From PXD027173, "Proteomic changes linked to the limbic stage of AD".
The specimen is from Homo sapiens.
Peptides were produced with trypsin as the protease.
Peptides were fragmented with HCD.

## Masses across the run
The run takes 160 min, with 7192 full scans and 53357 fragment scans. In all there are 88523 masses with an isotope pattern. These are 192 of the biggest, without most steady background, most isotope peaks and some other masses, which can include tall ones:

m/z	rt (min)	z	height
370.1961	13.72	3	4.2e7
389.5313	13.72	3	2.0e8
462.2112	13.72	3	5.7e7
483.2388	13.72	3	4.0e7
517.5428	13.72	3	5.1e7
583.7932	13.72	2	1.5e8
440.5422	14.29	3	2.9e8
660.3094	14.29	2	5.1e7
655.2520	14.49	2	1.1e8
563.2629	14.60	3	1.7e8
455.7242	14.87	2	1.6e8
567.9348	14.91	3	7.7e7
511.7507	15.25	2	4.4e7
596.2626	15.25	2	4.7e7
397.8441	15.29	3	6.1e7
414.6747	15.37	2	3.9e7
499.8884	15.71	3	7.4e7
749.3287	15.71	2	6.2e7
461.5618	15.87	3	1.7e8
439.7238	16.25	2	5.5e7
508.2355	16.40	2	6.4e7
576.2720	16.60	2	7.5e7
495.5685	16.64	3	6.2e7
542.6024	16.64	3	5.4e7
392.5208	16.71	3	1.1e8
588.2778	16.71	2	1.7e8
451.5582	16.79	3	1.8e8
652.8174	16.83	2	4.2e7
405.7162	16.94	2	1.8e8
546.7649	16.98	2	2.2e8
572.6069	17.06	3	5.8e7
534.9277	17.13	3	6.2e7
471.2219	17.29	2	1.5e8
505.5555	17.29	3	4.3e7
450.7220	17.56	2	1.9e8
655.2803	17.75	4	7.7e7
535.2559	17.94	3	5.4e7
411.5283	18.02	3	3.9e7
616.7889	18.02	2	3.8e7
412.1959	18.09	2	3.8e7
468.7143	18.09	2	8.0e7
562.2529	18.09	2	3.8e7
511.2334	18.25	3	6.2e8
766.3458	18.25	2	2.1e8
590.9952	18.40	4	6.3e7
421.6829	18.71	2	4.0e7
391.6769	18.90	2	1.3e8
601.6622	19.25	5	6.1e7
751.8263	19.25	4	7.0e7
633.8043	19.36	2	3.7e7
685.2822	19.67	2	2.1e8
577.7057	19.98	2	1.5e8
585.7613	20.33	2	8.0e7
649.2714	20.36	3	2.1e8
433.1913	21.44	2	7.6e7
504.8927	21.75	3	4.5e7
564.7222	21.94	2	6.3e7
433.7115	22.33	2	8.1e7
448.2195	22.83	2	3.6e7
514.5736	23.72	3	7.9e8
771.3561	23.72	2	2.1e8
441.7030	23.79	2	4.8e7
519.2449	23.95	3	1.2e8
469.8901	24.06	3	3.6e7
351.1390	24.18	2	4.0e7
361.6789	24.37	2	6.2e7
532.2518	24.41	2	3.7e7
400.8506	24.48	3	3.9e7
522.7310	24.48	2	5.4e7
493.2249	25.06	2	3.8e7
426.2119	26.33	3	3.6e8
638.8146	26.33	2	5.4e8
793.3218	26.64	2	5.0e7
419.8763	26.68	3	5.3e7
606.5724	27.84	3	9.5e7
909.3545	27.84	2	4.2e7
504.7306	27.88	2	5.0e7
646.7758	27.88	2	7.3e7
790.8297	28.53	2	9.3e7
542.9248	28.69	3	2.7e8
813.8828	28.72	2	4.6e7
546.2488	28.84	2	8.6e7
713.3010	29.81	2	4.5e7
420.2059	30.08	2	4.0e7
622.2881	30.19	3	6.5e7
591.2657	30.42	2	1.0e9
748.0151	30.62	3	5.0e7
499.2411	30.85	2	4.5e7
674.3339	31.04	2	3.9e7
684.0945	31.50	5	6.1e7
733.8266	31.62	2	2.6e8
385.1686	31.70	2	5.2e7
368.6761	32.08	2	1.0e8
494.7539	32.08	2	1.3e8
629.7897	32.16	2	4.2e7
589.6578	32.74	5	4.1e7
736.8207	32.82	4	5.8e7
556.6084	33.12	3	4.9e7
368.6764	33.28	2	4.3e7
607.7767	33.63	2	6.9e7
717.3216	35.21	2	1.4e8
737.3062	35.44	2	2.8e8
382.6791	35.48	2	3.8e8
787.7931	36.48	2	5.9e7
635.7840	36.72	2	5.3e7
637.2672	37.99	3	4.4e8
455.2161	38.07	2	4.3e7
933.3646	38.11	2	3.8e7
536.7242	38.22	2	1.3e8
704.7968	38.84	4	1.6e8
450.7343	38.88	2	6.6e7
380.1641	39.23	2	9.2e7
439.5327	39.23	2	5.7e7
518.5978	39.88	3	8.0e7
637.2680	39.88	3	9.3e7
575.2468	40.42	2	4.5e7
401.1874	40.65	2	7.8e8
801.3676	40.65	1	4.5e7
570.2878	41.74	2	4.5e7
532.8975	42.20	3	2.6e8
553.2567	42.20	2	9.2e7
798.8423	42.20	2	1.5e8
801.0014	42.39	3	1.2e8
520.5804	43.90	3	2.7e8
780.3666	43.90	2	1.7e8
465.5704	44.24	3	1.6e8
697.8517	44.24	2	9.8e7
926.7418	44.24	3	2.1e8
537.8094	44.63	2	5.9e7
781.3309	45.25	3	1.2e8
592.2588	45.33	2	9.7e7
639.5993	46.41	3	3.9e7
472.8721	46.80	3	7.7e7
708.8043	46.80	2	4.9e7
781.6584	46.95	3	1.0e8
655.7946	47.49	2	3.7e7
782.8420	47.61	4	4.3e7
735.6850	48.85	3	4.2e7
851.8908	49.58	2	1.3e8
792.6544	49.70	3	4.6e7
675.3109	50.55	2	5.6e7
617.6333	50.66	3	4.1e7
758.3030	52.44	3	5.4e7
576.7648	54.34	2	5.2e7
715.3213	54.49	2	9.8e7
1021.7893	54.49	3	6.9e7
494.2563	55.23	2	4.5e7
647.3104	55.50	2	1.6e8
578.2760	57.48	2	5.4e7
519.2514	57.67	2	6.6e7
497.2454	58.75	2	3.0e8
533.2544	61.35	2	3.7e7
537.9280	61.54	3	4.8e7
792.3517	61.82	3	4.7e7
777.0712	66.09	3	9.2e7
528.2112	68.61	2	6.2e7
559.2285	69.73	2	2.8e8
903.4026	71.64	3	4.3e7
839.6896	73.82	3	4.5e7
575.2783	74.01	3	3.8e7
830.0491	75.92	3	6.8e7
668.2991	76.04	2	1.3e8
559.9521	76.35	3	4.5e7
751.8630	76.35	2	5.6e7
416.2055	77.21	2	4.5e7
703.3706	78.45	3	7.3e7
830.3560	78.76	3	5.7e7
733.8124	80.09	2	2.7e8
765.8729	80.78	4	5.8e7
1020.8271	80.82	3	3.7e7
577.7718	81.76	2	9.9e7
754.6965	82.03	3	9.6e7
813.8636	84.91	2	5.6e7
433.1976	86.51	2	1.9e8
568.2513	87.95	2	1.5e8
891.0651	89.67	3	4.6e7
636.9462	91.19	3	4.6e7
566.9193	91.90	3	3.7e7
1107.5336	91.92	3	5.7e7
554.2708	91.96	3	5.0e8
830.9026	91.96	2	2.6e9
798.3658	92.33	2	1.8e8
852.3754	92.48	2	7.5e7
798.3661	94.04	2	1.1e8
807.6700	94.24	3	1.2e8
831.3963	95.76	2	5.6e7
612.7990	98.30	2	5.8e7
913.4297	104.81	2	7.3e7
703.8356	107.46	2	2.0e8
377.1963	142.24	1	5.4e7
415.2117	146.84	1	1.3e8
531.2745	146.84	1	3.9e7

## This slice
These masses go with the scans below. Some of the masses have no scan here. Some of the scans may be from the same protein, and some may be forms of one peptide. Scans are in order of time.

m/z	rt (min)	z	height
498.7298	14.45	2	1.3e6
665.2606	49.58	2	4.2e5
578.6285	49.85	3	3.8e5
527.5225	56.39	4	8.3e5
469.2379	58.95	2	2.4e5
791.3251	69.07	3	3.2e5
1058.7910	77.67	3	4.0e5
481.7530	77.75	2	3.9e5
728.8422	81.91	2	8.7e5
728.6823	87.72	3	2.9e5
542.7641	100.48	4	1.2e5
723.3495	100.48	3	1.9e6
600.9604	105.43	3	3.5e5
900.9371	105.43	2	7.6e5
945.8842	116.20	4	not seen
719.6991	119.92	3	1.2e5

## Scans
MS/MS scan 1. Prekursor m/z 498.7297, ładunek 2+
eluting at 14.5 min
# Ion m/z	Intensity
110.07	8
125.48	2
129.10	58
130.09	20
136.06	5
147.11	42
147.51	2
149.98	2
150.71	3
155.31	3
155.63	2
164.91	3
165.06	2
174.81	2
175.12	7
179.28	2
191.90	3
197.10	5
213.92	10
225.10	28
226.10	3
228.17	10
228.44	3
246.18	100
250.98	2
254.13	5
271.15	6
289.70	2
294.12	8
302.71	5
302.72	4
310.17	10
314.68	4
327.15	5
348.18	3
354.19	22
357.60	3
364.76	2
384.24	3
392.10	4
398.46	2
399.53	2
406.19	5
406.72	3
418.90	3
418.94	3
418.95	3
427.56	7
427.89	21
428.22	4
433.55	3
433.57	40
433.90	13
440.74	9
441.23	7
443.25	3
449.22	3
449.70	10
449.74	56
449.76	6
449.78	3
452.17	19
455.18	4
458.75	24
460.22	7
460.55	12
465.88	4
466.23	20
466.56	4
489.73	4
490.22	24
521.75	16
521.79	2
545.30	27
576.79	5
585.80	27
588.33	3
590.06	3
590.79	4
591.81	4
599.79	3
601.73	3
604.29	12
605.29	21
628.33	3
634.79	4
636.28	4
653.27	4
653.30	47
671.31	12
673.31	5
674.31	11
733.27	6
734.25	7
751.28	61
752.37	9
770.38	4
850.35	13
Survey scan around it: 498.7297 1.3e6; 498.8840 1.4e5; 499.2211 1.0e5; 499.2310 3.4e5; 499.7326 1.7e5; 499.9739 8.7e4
Match: NRT(+79.97)PSDVK - 65%; else none of these - 35%
Marked peaks:
246.18: y_2
751.28: b_6
129.10: y_1-H2O
449.74: prec-H3PO4 2+
653.30: b_6-H3PO4
147.11: y_1
545.30: y_5
490.22: prec-NH3 2+
354.19: b_3-H3PO4
130.09: y_1-NH3
452.17: b_3
850.35: b_7
228.17: y_2-H2O
752.37: b_7-H3PO4
734.25: b_6-NH3
271.15: b_2
733.27: b_6-H2O
327.15: b_6-H3PO4 2+
254.13: b_2-NH3
489.73: prec-H2O 2+
628.33: y_6-H3PO4

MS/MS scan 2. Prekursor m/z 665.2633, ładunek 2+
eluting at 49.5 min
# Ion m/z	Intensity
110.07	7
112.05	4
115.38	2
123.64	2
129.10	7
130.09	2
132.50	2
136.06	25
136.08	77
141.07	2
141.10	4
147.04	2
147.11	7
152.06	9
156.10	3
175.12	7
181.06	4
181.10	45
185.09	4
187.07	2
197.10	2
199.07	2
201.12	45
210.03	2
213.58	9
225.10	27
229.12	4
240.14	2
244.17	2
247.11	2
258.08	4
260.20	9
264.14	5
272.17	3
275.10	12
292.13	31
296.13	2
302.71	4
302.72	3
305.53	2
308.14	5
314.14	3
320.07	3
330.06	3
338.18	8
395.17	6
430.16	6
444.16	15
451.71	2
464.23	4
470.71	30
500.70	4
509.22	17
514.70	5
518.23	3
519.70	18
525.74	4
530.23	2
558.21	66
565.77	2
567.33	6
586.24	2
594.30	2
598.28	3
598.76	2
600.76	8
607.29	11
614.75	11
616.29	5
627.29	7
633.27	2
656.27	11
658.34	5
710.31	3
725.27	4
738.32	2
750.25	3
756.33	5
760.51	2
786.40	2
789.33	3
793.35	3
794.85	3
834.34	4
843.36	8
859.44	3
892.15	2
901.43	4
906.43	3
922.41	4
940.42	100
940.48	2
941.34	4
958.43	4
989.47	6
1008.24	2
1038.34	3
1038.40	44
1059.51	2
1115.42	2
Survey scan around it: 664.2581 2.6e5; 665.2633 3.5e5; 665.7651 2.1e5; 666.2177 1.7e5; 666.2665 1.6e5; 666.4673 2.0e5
Match: YQPSEYGS(+79.97)YR - 99%
Marked peaks:
940.42: y_8-H3PO4
136.08: imm(Y)
1038.40: y_8
292.13: b_2
470.71: y_8-H3PO4 2+
519.70: y_8 2+
275.10: b_2-NH3
843.36: y_7-H3PO4
338.18: y_2
175.12: y_1
627.29: y_5-H3PO4
756.33: y_6-H3PO4
264.14: a_2
725.27: y_5
464.23: y_4-H3PO4
941.34: y_7
185.09: internal PS
314.14: internal PSE
296.13: internal PSE-H2O

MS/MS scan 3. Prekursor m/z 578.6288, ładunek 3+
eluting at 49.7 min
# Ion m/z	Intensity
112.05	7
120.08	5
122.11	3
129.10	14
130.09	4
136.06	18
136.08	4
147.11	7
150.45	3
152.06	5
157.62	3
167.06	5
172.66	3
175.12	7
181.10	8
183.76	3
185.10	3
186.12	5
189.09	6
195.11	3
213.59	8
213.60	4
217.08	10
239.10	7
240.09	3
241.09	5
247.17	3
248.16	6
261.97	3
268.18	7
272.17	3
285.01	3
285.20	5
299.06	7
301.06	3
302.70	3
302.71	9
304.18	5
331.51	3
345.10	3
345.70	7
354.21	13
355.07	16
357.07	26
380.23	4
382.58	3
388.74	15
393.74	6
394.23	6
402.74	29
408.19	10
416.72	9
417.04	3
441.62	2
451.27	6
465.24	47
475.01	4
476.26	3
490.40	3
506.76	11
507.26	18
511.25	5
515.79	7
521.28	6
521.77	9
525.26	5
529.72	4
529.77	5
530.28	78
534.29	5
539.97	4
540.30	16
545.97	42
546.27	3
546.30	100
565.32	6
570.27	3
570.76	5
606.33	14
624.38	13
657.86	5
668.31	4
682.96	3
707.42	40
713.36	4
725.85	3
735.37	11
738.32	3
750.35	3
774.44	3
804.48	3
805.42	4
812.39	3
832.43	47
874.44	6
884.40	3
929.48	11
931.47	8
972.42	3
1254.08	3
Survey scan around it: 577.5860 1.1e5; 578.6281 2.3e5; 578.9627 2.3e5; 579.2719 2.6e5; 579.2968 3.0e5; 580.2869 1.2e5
Match: KRPLET(+79.97)PPEVVC(+57.02)TK - 99%
Marked peaks:
832.43: y_7
465.24: y_8 2+
545.97: prec-H3PO4 3+
707.42: b_6-H3PO4
402.74: b_7-H3PO4 2+
507.26: y_4
606.33: y_5
129.10: y_1-H2O
624.38: b_5
354.21: b_6-H3PO4 2+
929.48: y_8
506.76: y_9-H3PO4 2+
735.37: y_6
408.19: y_3
416.72: y_7 2+
268.18: b_2-NH3
147.11: y_1
515.79: b_9-H3PO4 2+
248.16: y_2
451.27: b_8-H3PO4 2+
565.32: b_10-H3PO4 2+
285.20: b_2
304.18: b_5-NH3 2+
130.09: y_1-NH3
668.31: y_11-NH3 2+
804.48: b_7-H3PO4

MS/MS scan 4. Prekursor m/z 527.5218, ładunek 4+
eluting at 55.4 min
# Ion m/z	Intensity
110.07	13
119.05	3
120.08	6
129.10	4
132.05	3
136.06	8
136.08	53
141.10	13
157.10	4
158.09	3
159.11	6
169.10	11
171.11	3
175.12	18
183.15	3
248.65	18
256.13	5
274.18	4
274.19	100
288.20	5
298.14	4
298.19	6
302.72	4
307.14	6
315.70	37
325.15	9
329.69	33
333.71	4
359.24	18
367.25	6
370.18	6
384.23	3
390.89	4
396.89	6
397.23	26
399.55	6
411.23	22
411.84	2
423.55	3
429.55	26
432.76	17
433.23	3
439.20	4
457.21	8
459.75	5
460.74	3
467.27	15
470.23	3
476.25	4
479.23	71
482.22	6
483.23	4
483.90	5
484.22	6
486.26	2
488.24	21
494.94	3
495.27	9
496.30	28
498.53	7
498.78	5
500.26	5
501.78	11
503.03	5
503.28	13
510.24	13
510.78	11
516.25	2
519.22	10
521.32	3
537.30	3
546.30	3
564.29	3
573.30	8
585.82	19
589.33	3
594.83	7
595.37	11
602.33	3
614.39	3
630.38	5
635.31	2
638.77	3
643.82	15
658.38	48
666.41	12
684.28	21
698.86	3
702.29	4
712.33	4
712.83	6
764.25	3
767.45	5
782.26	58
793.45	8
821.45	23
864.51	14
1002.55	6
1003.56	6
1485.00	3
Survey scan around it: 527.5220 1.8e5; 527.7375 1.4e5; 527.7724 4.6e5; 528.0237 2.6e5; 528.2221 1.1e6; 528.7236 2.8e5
Match: PIRPGHYPASS(+79.97)PTAVHAIR - 98%
Marked peaks:
136.08: imm(Y)
658.38: b_6
329.69: b_6 2+
496.30: y_4
429.55: y_12 3+
821.45: b_7
411.23: b_7 2+
359.24: y_3
248.65: y_4 2+
175.12: y_1
432.76: y_8 2+
643.82: y_12 2+
467.27: y_9-H3PO4 2+
864.51: y_8
110.07: imm(H)
141.10: internal PA-CO
666.41: y_6
595.37: y_5
169.10: internal PA
510.78: y_10-H3PO4 2+
495.27: b_9 2+
793.45: a_7
573.30: b_11-H3PO4 2+
594.83: y_12-H3PO4 2+
367.25: b_3
298.19: y_5 2+
712.83: b_13-H2O 2+ 13C
288.20: y_2
256.13: internal PAS
503.03: prec-H3PO4 4+
767.45: y_7
459.75: b_8 2+
630.38: a_6
483.90: y_13 3+
333.71: y_6 2+
712.33: b_13-H2O 2+
158.09: y_1-NH3
171.11: internal AV
183.15: a_2
521.32: b_5
384.23: y_7 2+
546.30: y_11-H3PO4 2+
486.26: b_9-H2O 2+

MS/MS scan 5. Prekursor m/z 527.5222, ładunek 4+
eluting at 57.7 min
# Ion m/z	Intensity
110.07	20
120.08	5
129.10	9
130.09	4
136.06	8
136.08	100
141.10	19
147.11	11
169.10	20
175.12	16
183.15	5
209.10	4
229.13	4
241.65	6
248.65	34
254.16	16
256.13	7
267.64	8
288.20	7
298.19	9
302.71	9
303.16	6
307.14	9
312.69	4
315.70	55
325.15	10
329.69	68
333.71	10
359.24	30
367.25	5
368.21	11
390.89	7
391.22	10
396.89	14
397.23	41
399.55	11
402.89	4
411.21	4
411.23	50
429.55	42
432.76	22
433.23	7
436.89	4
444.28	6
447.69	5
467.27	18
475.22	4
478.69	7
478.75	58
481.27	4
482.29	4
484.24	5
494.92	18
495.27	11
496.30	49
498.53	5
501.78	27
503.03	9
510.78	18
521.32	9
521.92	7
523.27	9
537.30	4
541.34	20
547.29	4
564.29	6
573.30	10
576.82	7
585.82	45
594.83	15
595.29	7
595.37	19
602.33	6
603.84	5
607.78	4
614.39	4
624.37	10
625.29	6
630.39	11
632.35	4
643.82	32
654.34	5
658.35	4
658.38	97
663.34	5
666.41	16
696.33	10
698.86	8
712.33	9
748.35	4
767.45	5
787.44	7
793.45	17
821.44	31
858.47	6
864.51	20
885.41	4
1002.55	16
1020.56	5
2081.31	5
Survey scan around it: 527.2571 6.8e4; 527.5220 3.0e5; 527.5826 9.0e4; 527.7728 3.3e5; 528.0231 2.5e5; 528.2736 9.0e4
The same precursor as scan 4, but 2 min later. Shared peaks include scan 4's y_5 2+, y_6, y_6 2+, y_7, y_8, y_8 2+, y_12 2+ and y_12 3+.
Match: PIRPGHYPASS(+79.97)PTAVHAIR - 98%
Marked peaks:
136.08: imm(Y)
658.38: b_6
329.69: b_6 2+
411.23: b_7 2+
496.30: y_4
429.55: y_12 3+
248.65: y_4 2+
643.82: y_12 2+
821.44: b_7
359.24: y_3
432.76: y_8 2+
110.07: imm(H)
169.10: internal PA
864.51: y_8
595.37: y_5
141.10: internal PA-CO
510.78: y_10-H3PO4 2+
467.27: y_9-H3PO4 2+
793.45: a_7
254.16: internal RP
666.41: y_6
175.12: y_1
594.83: y_12-H3PO4 2+
495.27: b_9 2+
630.39: a_6
333.71: y_6 2+
573.30: b_11-H3PO4 2+
503.03: prec-H3PO4 4+
523.27: prec-NH3 4+
712.33: b_13-H2O 2+
521.32: b_5
298.19: y_5 2+
288.20: y_2
256.13: internal PAS
595.29: y_11 2+
367.25: b_3
767.45: y_7
183.15: a_2
1020.56: y_10-H3PO4
209.10: internal HA

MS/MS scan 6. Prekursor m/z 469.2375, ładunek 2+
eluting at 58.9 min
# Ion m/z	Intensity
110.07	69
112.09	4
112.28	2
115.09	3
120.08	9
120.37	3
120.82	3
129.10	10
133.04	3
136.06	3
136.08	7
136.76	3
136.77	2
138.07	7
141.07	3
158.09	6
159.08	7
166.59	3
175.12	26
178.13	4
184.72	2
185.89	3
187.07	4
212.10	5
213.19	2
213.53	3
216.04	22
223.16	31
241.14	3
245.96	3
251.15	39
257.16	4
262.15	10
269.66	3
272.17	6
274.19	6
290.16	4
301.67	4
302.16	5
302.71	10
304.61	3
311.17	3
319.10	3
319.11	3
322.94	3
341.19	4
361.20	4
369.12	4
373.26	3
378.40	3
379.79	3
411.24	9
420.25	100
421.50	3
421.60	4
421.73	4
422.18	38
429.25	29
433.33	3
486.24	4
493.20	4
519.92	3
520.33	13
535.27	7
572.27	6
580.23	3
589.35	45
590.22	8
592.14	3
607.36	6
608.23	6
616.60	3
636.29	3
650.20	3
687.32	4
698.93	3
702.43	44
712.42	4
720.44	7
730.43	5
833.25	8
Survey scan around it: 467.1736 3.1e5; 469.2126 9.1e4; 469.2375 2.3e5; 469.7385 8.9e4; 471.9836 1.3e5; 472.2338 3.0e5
Match: HLS(+79.97)FVVR - 99%
Marked peaks:
420.25: prec-H3PO4 2+
110.07: imm(H)
589.35: y_5-H3PO4
702.43: y_6-H3PO4
251.15: b_2
223.16: a_2
175.12: y_1
520.33: y_4
120.08: imm(F)
274.19: y_2
158.09: y_1-NH3
687.32: y_5
112.09: imm(R-NH3)
257.16: y_2-NH3
373.26: y_3

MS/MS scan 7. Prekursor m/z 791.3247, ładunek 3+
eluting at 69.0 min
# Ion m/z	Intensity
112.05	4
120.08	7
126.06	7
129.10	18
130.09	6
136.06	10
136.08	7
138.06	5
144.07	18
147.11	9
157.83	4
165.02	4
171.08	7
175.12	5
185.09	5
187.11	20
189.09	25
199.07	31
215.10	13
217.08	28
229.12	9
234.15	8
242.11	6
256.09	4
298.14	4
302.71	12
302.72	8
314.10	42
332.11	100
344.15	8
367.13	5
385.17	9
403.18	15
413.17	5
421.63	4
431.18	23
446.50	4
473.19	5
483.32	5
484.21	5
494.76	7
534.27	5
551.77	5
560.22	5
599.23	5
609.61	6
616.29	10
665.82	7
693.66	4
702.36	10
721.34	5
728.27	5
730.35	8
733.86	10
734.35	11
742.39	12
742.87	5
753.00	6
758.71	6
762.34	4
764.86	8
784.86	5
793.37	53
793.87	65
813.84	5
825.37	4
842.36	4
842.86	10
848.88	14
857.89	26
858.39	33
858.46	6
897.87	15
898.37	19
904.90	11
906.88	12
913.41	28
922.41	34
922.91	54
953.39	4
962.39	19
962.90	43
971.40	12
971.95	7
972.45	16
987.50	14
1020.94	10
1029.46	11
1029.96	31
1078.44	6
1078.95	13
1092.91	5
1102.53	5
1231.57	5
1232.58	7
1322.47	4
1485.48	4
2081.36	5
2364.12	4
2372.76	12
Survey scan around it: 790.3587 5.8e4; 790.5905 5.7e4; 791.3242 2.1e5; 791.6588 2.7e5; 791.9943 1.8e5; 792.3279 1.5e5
Match: DTDVEEGS(+79.97)EVEDERPAWNSK - 99%
Marked peaks:
332.11: b_3
793.87: y_14-H3PO4 2+ 13C
922.91: y_16-H3PO4 2+ 13C
793.37: y_14-H3PO4 2+
314.10: b_3-H2O
922.41: y_16-H3PO4 2+
858.39: y_15-H3PO4 2+ 13C
199.07: b_2-H2O
217.08: b_2
857.89: y_15-H3PO4 2+
189.09: a_2
431.18: b_4
187.11: internal DV-CO
962.39: y_16-H2O 2+
898.37: y_15-H2O 2+ 13C
129.10: y_1-H2O
972.45: y_17-H3PO4 2+ 13C
897.87: y_15-H2O 2+
403.18: a_4
987.50: y_8
1078.95: y_18 2+ 13C
215.10: internal DV
971.40: y_16 2+
906.88: y_15 2+
1029.46: y_18-H3PO4 2+
702.36: y_6
616.29: y_10 2+
1020.94: y_17 2+
147.11: y_1
229.12: internal VE
730.35: y_12 2+
764.86: y_13-H3PO4 2+
344.15: internal DVE
234.15: y_2
971.95: y_17-H3PO4 2+
665.82: y_11 2+
1232.58: y_10 13C
1078.44: y_18 2+
130.09: y_1-NH3
858.46: y_7
728.27: b_7-H2O
721.34: y_12-H2O 2+
1102.53: y_9
560.22: b_5
473.19: internal DVEE
1231.57: y_10
551.77: y_9 2+
534.27: y_4
413.17: b_4-H2O
813.84: y_13 2+
842.36: y_14 2+

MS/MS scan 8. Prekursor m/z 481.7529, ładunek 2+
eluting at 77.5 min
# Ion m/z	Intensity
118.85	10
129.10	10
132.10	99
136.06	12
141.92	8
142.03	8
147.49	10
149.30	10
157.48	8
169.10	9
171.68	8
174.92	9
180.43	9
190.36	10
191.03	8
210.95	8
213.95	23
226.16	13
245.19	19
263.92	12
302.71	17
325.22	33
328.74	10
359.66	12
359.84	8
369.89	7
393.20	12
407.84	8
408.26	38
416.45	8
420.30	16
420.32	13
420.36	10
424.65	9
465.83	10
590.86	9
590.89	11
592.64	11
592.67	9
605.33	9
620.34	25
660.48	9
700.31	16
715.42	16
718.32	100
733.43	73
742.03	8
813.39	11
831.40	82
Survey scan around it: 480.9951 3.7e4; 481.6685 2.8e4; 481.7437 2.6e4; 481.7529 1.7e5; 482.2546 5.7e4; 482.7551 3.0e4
Match: KPVT(+79.97)PDLL - 99%
Marked peaks:
718.32: b_6
132.10: y_1
831.40: b_7
733.43: b_7-H3PO4
408.26: b_4-H3PO4
325.22: b_3
620.34: b_6-H3PO4
245.19: y_2
700.31: b_6-H2O
226.16: b_2
359.66: b_6 2+
813.39: b_7-H2O

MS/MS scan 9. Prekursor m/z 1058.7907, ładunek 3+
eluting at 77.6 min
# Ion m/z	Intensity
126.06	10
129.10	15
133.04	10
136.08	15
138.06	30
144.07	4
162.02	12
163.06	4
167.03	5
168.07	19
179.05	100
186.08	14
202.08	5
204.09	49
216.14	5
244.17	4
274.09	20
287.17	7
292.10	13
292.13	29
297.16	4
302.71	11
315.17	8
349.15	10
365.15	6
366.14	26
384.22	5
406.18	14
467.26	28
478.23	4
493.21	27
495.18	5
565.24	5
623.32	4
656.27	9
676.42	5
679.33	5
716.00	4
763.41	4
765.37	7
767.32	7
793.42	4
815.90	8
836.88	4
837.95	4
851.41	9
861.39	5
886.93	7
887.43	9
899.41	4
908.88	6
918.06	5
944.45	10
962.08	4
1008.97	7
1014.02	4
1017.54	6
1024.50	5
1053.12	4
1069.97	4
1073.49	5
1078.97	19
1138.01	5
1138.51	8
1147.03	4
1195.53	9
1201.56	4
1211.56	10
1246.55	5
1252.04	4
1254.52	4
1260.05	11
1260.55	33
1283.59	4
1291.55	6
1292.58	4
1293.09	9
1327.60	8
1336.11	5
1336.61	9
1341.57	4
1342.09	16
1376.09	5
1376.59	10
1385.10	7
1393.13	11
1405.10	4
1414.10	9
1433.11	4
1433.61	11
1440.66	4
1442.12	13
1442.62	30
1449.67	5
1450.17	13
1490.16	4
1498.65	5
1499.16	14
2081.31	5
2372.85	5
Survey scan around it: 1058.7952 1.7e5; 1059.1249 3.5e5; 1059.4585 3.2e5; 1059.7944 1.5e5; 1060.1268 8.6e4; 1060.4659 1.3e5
Match: KSPAT(+79.97)PQAKPDGVTATAADEEEDEYSGGLC(+57.02) - 98%
Marked peaks:
179.05: y_1
1442.62: b_28 2+ 13C
292.13: y_2
467.26: b_5-H3PO4
493.21: y_5
136.08: imm(Y)
1499.16: b_29 2+ 13C
406.18: y_4
1450.17: b_29-H3PO4 2+ 13C
1442.12: b_28 2+
1433.61: b_28-NH3 2+
1393.13: b_28-H3PO4 2+
1260.05: b_24 2+
944.45: b_19 2+
1376.59: b_26-NH3 2+
133.04: imm(C(cam))
349.15: y_3
656.27: y_6
1336.61: b_26-H3PO4 2+ 13C
851.41: b_17 2+
887.43: b_18 2+ 13C
1195.53: b_23 2+
315.17: internal ATAA
1138.51: b_22 2+ 13C
815.90: b_16 2+
765.37: b_15 2+
1008.97: b_20 2+
886.93: b_18 2+
1385.10: b_26 2+
365.15: internal YSGG
216.14: b_2
1073.49: b_21 2+
1138.01: b_22 2+
1498.65: b_29 2+
1376.09: b_26-H2O 2+
861.39: b_8
679.33: b_13 2+
1336.11: b_26-H3PO4 2+
384.22: b_4
202.08: internal SGG
565.24: b_5
1024.50: b_21-H3PO4 2+
1449.67: b_29-H3PO4 2+
1433.11: b_28-H2O 2+
1201.56: b_11
1053.12: prec-NH3 3+
1490.16: b_29-NH3 2+
1341.57: b_25 2+
763.41: b_8-H3PO4
837.95: b_18-H3PO4 2+
1405.10: b_27-NH3 2+
297.16: internal PQA

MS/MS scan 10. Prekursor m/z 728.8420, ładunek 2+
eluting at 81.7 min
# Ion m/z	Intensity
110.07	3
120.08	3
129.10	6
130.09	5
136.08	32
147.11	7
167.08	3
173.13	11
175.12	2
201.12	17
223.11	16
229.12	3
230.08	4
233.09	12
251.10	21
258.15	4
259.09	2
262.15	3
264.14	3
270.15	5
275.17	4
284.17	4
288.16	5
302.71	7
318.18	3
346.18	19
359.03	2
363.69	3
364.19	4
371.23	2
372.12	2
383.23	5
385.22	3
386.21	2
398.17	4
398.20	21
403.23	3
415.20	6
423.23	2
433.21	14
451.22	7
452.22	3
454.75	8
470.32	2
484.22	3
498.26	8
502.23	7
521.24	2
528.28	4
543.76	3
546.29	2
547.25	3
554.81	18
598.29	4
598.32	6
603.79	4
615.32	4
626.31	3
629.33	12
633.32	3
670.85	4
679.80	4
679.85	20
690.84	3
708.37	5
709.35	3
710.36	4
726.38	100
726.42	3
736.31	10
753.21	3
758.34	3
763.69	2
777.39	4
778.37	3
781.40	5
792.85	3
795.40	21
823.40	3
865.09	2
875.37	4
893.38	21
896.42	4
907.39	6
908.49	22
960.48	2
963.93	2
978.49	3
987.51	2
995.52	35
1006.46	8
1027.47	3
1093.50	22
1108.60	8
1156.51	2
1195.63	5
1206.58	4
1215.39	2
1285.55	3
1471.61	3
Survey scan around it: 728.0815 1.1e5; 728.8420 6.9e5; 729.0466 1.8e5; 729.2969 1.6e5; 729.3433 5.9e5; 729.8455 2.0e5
Match: YSISLS(+79.97)PPEQQK - 99%
Marked peaks:
726.38: y_6
995.52: y_9-H3PO4
136.08: imm(Y)
1093.50: y_9
908.49: y_8-H3PO4
893.38: y_7
398.20: y_7-H3PO4 2+
251.10: b_2
795.40: y_7-H3PO4
679.85: prec-H3PO4 2+
346.18: b_3-H2O
554.81: y_10-H3PO4 2+
201.12: internal SI
223.11: a_2
433.21: b_4-H2O
233.09: b_2-H2O
629.33: y_5
173.13: internal SI-CO
1108.60: y_10-H3PO4
454.75: y_8-H3PO4 2+
1006.46: y_8
498.26: y_9-H3PO4 2+
451.22: b_4
147.11: y_1
598.32: y_11-H3PO4 2+
129.10: y_1-H2O
1195.63: y_11-H3PO4
130.09: y_1-NH3
288.16: internal SIS
708.37: y_6-H2O
270.15: internal SIS-H2O
603.79: y_10 2+
258.15: y_2-NH3
364.19: b_3
275.17: y_2
1206.58: y_10
875.37: y_7-H2O
709.35: y_6-NH3
363.69: y_6 2+
385.22: y_3-H2O
452.22: internal PPEQ
403.23: y_3
633.32: b_6-H3PO4
547.25: y_9 2+
386.21: y_3-NH3
423.23: a_4
546.29: b_5-H2O

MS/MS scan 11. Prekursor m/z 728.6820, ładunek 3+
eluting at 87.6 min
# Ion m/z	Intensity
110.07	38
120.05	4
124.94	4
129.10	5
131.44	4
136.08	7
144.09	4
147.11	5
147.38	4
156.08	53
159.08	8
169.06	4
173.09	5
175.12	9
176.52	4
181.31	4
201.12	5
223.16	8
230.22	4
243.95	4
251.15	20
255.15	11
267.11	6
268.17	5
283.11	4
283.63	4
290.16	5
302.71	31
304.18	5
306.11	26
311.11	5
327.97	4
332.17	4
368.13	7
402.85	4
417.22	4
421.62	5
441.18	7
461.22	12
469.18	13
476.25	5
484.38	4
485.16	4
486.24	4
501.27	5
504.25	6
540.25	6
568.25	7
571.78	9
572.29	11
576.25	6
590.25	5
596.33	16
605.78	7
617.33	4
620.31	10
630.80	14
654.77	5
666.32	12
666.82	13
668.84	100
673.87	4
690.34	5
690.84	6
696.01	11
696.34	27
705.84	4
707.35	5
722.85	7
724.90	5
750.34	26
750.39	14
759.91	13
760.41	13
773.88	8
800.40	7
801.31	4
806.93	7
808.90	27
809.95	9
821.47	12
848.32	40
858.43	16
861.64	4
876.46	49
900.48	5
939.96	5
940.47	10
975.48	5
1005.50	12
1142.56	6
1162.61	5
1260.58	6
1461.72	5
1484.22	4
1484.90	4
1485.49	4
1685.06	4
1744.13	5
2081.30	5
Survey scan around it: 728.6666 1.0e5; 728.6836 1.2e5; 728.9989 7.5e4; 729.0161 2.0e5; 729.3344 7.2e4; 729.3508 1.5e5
Match: TGM(+15.99)YVATLAGSQS(+79.97)PKPLMVH - 95%
Marked peaks:
156.08: y_1
110.07: imm(H)
808.90: y_15 2+
306.11: b_3
596.33: y_5
858.43: y_16 2+
630.80: y_11 2+
760.41: y_15-H3PO4 2+ 13C
759.91: y_15-H3PO4 2+
666.82: y_12 2+ 13C
469.18: b_4
666.32: y_12 2+
821.47: y_7
255.15: y_2
940.47: y_17 2+ 13C
159.08: b_2
136.08: imm(Y)
441.18: a_4
568.25: b_5
368.13: internal GM(+15.99)Y
722.85: y_13 2+
540.25: a_5
1260.58: y_11
504.25: b_5-CH4SO
1162.61: y_11-H3PO4
939.96: y_17 2+
707.35: prec-CH4SO 3+
617.33: y_12-H3PO4 2+
673.87: y_13-H3PO4 2+

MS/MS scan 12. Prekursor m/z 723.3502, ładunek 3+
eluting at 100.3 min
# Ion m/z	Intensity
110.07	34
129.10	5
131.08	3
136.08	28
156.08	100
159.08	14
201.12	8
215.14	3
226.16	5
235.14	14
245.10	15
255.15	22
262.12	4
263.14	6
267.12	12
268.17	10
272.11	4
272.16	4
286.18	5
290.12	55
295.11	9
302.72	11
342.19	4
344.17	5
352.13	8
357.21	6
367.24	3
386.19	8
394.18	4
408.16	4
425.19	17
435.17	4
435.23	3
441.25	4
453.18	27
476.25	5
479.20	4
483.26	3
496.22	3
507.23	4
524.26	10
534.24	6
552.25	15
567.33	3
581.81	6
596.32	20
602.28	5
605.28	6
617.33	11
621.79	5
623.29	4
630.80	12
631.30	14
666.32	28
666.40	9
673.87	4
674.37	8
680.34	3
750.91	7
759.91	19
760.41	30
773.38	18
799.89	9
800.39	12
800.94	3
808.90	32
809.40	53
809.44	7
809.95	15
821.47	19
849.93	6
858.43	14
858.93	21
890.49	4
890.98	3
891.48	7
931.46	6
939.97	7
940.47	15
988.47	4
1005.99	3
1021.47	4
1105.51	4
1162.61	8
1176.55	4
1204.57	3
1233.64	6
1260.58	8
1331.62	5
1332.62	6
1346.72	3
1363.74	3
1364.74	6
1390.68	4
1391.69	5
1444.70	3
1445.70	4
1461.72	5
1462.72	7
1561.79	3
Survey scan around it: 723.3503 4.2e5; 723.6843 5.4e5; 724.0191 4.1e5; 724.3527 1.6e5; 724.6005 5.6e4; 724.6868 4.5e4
Against scan 11, this peptide measures about 16.00 Da lighter. Shared peaks include scan 11's y_5, y_7, y_11, y_11 2+, y_12 2+, y_15 2+, y_16 2+ and y_17 2+. Shifted by that mass: that scan's b_3 to 290.12, b_4 to 453.18, b_5 to 552.25.
Match: TGMYVATLAGSQS(+79.97)PKPLMVH - 98%
Marked peaks:
156.08: y_1
290.12: b_3
809.40: y_15 2+ 13C
110.07: imm(H)
808.90: y_15 2+
760.41: y_15-H3PO4 2+ 13C
666.32: y_12 2+
136.08: imm(Y)
453.18: b_4
255.15: y_2
858.93: y_16 2+ 13C
596.32: y_5
759.91: y_15-H3PO4 2+
821.47: y_7
773.38: y_14 2+
425.19: a_4
552.25: b_5
940.47: y_17 2+ 13C
858.43: y_16 2+
159.08: b_2
631.30: y_11 2+ 13C
235.14: internal YV-CO
267.12: internal MY-CO
800.39: y_15-H2O 2+ 13C
630.80: y_11 2+
617.33: y_12-H3PO4 2+
524.26: a_5
268.17: internal ATL-H2O
295.11: internal MY
666.40: internal PKPLMV
799.89: y_15-H2O 2+
386.19: y_3
1162.61: y_11-H3PO4
1260.58: y_11
352.13: internal GMY
939.97: y_17 2+
891.48: y_17-H3PO4 2+ 13C
809.44: y_16-H3PO4 2+
581.81: y_11-H3PO4 2+
605.28: b_6-H2O
263.14: internal YV
534.24: b_5-H2O
1332.62: y_12 13C
357.21: internal ATLA
1233.64: y_12-H3PO4
931.46: y_17-NH3 2+
1331.62: y_12
286.18: internal ATL
621.79: y_11-H2O 2+
226.16: internal PK
602.28: y_10 2+
272.11: b_3-H2O
435.17: b_4-H2O
988.47: y_8
394.18: internal MYV
272.16: internal VAT
673.87: y_13-H3PO4 2+
342.19: internal PLM
262.12: a_3
1445.70: y_13 13C
623.29: b_6
890.49: y_8-H3PO4
441.25: internal PLMV
1444.70: y_13
890.98: y_17-H3PO4 2+
131.08: a_2
1346.72: y_13-H3PO4
215.14: internal TL
435.23: internal YVAT
567.33: internal PKPLM

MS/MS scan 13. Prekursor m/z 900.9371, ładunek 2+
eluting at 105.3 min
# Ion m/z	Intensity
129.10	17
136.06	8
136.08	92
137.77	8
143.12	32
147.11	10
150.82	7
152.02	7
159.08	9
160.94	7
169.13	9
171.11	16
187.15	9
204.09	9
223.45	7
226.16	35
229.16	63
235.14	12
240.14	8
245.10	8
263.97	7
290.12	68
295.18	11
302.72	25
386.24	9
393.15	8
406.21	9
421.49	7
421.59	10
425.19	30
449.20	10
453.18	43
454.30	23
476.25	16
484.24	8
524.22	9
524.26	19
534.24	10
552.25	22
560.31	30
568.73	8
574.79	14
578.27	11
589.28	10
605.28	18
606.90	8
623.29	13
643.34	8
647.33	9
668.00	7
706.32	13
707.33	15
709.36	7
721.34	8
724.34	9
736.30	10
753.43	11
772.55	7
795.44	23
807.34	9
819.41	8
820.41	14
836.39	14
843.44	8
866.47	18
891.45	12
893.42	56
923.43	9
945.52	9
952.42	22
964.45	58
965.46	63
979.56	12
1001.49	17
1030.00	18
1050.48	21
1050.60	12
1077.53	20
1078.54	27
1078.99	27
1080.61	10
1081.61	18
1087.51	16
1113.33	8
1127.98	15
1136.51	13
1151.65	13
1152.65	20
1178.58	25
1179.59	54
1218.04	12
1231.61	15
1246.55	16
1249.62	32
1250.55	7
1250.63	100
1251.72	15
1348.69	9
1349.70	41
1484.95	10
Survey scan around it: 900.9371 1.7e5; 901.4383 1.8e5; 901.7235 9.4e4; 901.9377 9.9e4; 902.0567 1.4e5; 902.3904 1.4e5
Against scan 12, the neutral mass is about 367.17 Da lighter. Shared peaks include that scan's b_2, b_3, b_4, b_5 and b_6. Shifted by that mass: scan 12's y_5 to 229.16 (y_2 here), y_7 to 454.30 (y_4 here), y_11 to 893.42 (y_8 here), y_12 to 964.45 (y_9 here), y_13 to 1077.53 (y_10 here).
Match: TGMYVATLAGSQS(+79.97)PKPL - 98%
Marked peaks:
136.08: imm(Y)
290.12: b_3
229.16: y_2
965.46: y_9 13C
964.45: y_9
893.42: y_8
453.18: b_4
1249.62: y_12
425.19: a_4
1078.54: y_10 13C
1178.58: y_11
454.30: y_4
795.44: y_8-H3PO4
552.25: b_5
1077.53: y_10
524.26: a_5
866.47: y_9-H3PO4
605.28: b_6-H2O
1231.61: y_12-H2O
836.39: y_7
1151.65: y_12-H3PO4
623.29: b_6
706.32: b_7-H2O
979.56: y_10-H3PO4
534.24: b_5-H2O
1080.61: y_11-H3PO4
724.34: b_7
1348.69: y_13
159.08: b_2
393.15: internal S(+79.97)PK
819.41: b_8-H2O

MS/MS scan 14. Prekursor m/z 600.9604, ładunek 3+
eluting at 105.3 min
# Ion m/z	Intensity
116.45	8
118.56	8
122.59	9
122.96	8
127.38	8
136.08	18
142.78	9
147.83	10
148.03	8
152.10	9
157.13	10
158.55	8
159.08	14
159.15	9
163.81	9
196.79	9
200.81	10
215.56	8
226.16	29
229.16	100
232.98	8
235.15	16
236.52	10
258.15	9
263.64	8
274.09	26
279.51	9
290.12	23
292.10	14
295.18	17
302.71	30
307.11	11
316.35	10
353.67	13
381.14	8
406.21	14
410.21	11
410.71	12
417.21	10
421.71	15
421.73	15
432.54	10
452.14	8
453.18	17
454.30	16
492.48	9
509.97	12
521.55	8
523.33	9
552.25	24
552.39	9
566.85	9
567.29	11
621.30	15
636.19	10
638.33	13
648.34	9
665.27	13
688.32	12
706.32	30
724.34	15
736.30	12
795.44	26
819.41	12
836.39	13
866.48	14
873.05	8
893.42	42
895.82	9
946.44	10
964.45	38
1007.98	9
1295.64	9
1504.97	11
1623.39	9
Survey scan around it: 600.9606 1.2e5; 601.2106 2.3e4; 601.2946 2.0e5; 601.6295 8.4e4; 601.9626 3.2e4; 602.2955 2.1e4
The same neutral mass as scan 13, at another charge and at about the same time. Recurring here: that scan's b_4, b_5, b_7, y_2, y_4, y_7, y_8 and y_9.
Match: TGMYVATLAGSQS(+79.97)PKPL - 99%
Marked peaks:
229.16: y_2
893.42: y_8
964.45: y_9
706.32: b_7-H2O
226.16: internal PK
795.44: y_8-H3PO4
552.25: b_5
290.12: b_3
136.08: imm(Y)
453.18: b_4
454.30: y_4
724.34: b_7
621.30: y_5
866.48: y_9-H3PO4
159.08: b_2
836.39: y_7
819.41: b_8-H2O
946.44: y_9-H2O
523.33: y_5-H3PO4

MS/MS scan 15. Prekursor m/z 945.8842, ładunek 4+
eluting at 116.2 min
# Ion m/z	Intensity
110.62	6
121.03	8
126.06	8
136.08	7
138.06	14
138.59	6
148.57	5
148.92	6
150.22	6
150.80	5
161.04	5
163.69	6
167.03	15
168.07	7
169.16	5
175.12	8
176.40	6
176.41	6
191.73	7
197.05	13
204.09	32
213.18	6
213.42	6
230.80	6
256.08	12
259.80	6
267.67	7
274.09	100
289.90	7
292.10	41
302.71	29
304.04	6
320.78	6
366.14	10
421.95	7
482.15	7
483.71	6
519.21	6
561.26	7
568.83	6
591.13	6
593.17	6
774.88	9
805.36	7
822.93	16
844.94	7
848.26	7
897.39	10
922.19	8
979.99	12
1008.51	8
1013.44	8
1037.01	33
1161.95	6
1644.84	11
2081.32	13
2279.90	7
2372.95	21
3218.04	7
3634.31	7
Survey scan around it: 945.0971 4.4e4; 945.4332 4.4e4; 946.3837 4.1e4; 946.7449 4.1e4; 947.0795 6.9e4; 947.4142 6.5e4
Match: unknown

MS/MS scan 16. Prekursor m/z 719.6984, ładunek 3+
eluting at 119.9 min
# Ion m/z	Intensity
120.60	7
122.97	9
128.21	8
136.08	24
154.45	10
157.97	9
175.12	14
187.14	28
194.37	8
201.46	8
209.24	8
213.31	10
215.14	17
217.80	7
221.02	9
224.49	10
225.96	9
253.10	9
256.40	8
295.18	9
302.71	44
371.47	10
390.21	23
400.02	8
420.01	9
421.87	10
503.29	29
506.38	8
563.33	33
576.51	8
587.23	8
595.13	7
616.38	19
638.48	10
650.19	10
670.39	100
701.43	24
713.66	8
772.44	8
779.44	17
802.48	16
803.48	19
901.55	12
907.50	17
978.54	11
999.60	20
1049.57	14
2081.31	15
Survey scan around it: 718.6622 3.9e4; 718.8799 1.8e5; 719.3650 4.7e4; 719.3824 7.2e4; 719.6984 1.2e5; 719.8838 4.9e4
Match: VTITGS(+79.97)PAATQAAQYLISQR with an M+1 precursor - 60%; else VT(+79.97)ITGSPAATQAAQYLISQR with an M+1 precursor - 10%; else VTITGSPAAT(+79.97)QAAQYLISQR with an M+1 precursor - 10%; else VTIT(+79.97)GSPAATQAAQYLISQR with an M+1 precursor - 10%
Marked peaks for the first candidate:
503.29: y_4
136.08: imm(Y)
390.21: y_3
616.38: y_5
779.44: y_6
907.50: y_7
1049.57: y_9
175.12: y_1
978.54: y_8

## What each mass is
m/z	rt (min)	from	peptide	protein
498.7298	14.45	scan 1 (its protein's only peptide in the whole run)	NRT(+79.97)PSDVK (uncertain)	ANP32A (or a close relative), if the peptide is right (rests on one peptide)
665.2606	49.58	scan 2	YQPSEYGS(+79.97)YR	SLC6A7
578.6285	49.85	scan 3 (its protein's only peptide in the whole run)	KRPLET(+79.97)PPEVVC(+57.02)TK	NOVA2 (rests on one peptide)
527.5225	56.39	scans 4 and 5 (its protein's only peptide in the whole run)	PIRPGHYPASS(+79.97)PTAVHAIR	KIF5C (rests on one peptide)
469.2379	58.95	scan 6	HLS(+79.97)FVVR	USP9X
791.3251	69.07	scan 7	DTDVEEGS(+79.97)EVEDERPAWNSK	SLC6A15
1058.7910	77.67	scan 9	KSPAT(+79.97)PQAKPDGVTATAADEEEDEYSGGLC(+57.02)	NAPG
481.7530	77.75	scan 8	KPVT(+79.97)PDLL	SLC6A7
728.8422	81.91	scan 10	YSISLS(+79.97)PPEQQK	ACAP2
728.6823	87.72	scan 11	TGM(+15.99)YVATLAGSQS(+79.97)PKPLMVH	SLC6A7
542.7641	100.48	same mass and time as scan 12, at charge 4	TGMYVATLAGSQS(+79.97)PKPLMVH	SLC6A7
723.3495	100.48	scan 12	TGMYVATLAGSQS(+79.97)PKPLMVH	SLC6A7
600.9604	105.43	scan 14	TGMYVATLAGSQS(+79.97)PKPL	SLC6A7
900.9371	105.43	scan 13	TGMYVATLAGSQS(+79.97)PKPL	SLC6A7
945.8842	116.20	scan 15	unassigned	-
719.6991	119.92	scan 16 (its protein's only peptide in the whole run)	VTITGS(+79.97)PAATQAAQYLISQR with an M+1 precursor (site uncertain)	NOVA2 (rests on one peptide)

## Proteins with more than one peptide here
- Scans 2, 8, 11, 12, 13 and 14: 4 peptides of Sodium-dependent proline transporter (SLC6A7, Q99884). These scans cover residues 11-18, 521-530 and 588-607 of its 636 residues.
- Scans 3 and 16: 2 peptides of RNA-binding protein Nova-2 (NOVA2, Q9UNW9). These scans cover residues 10-23 and 457-476 of its 492 residues.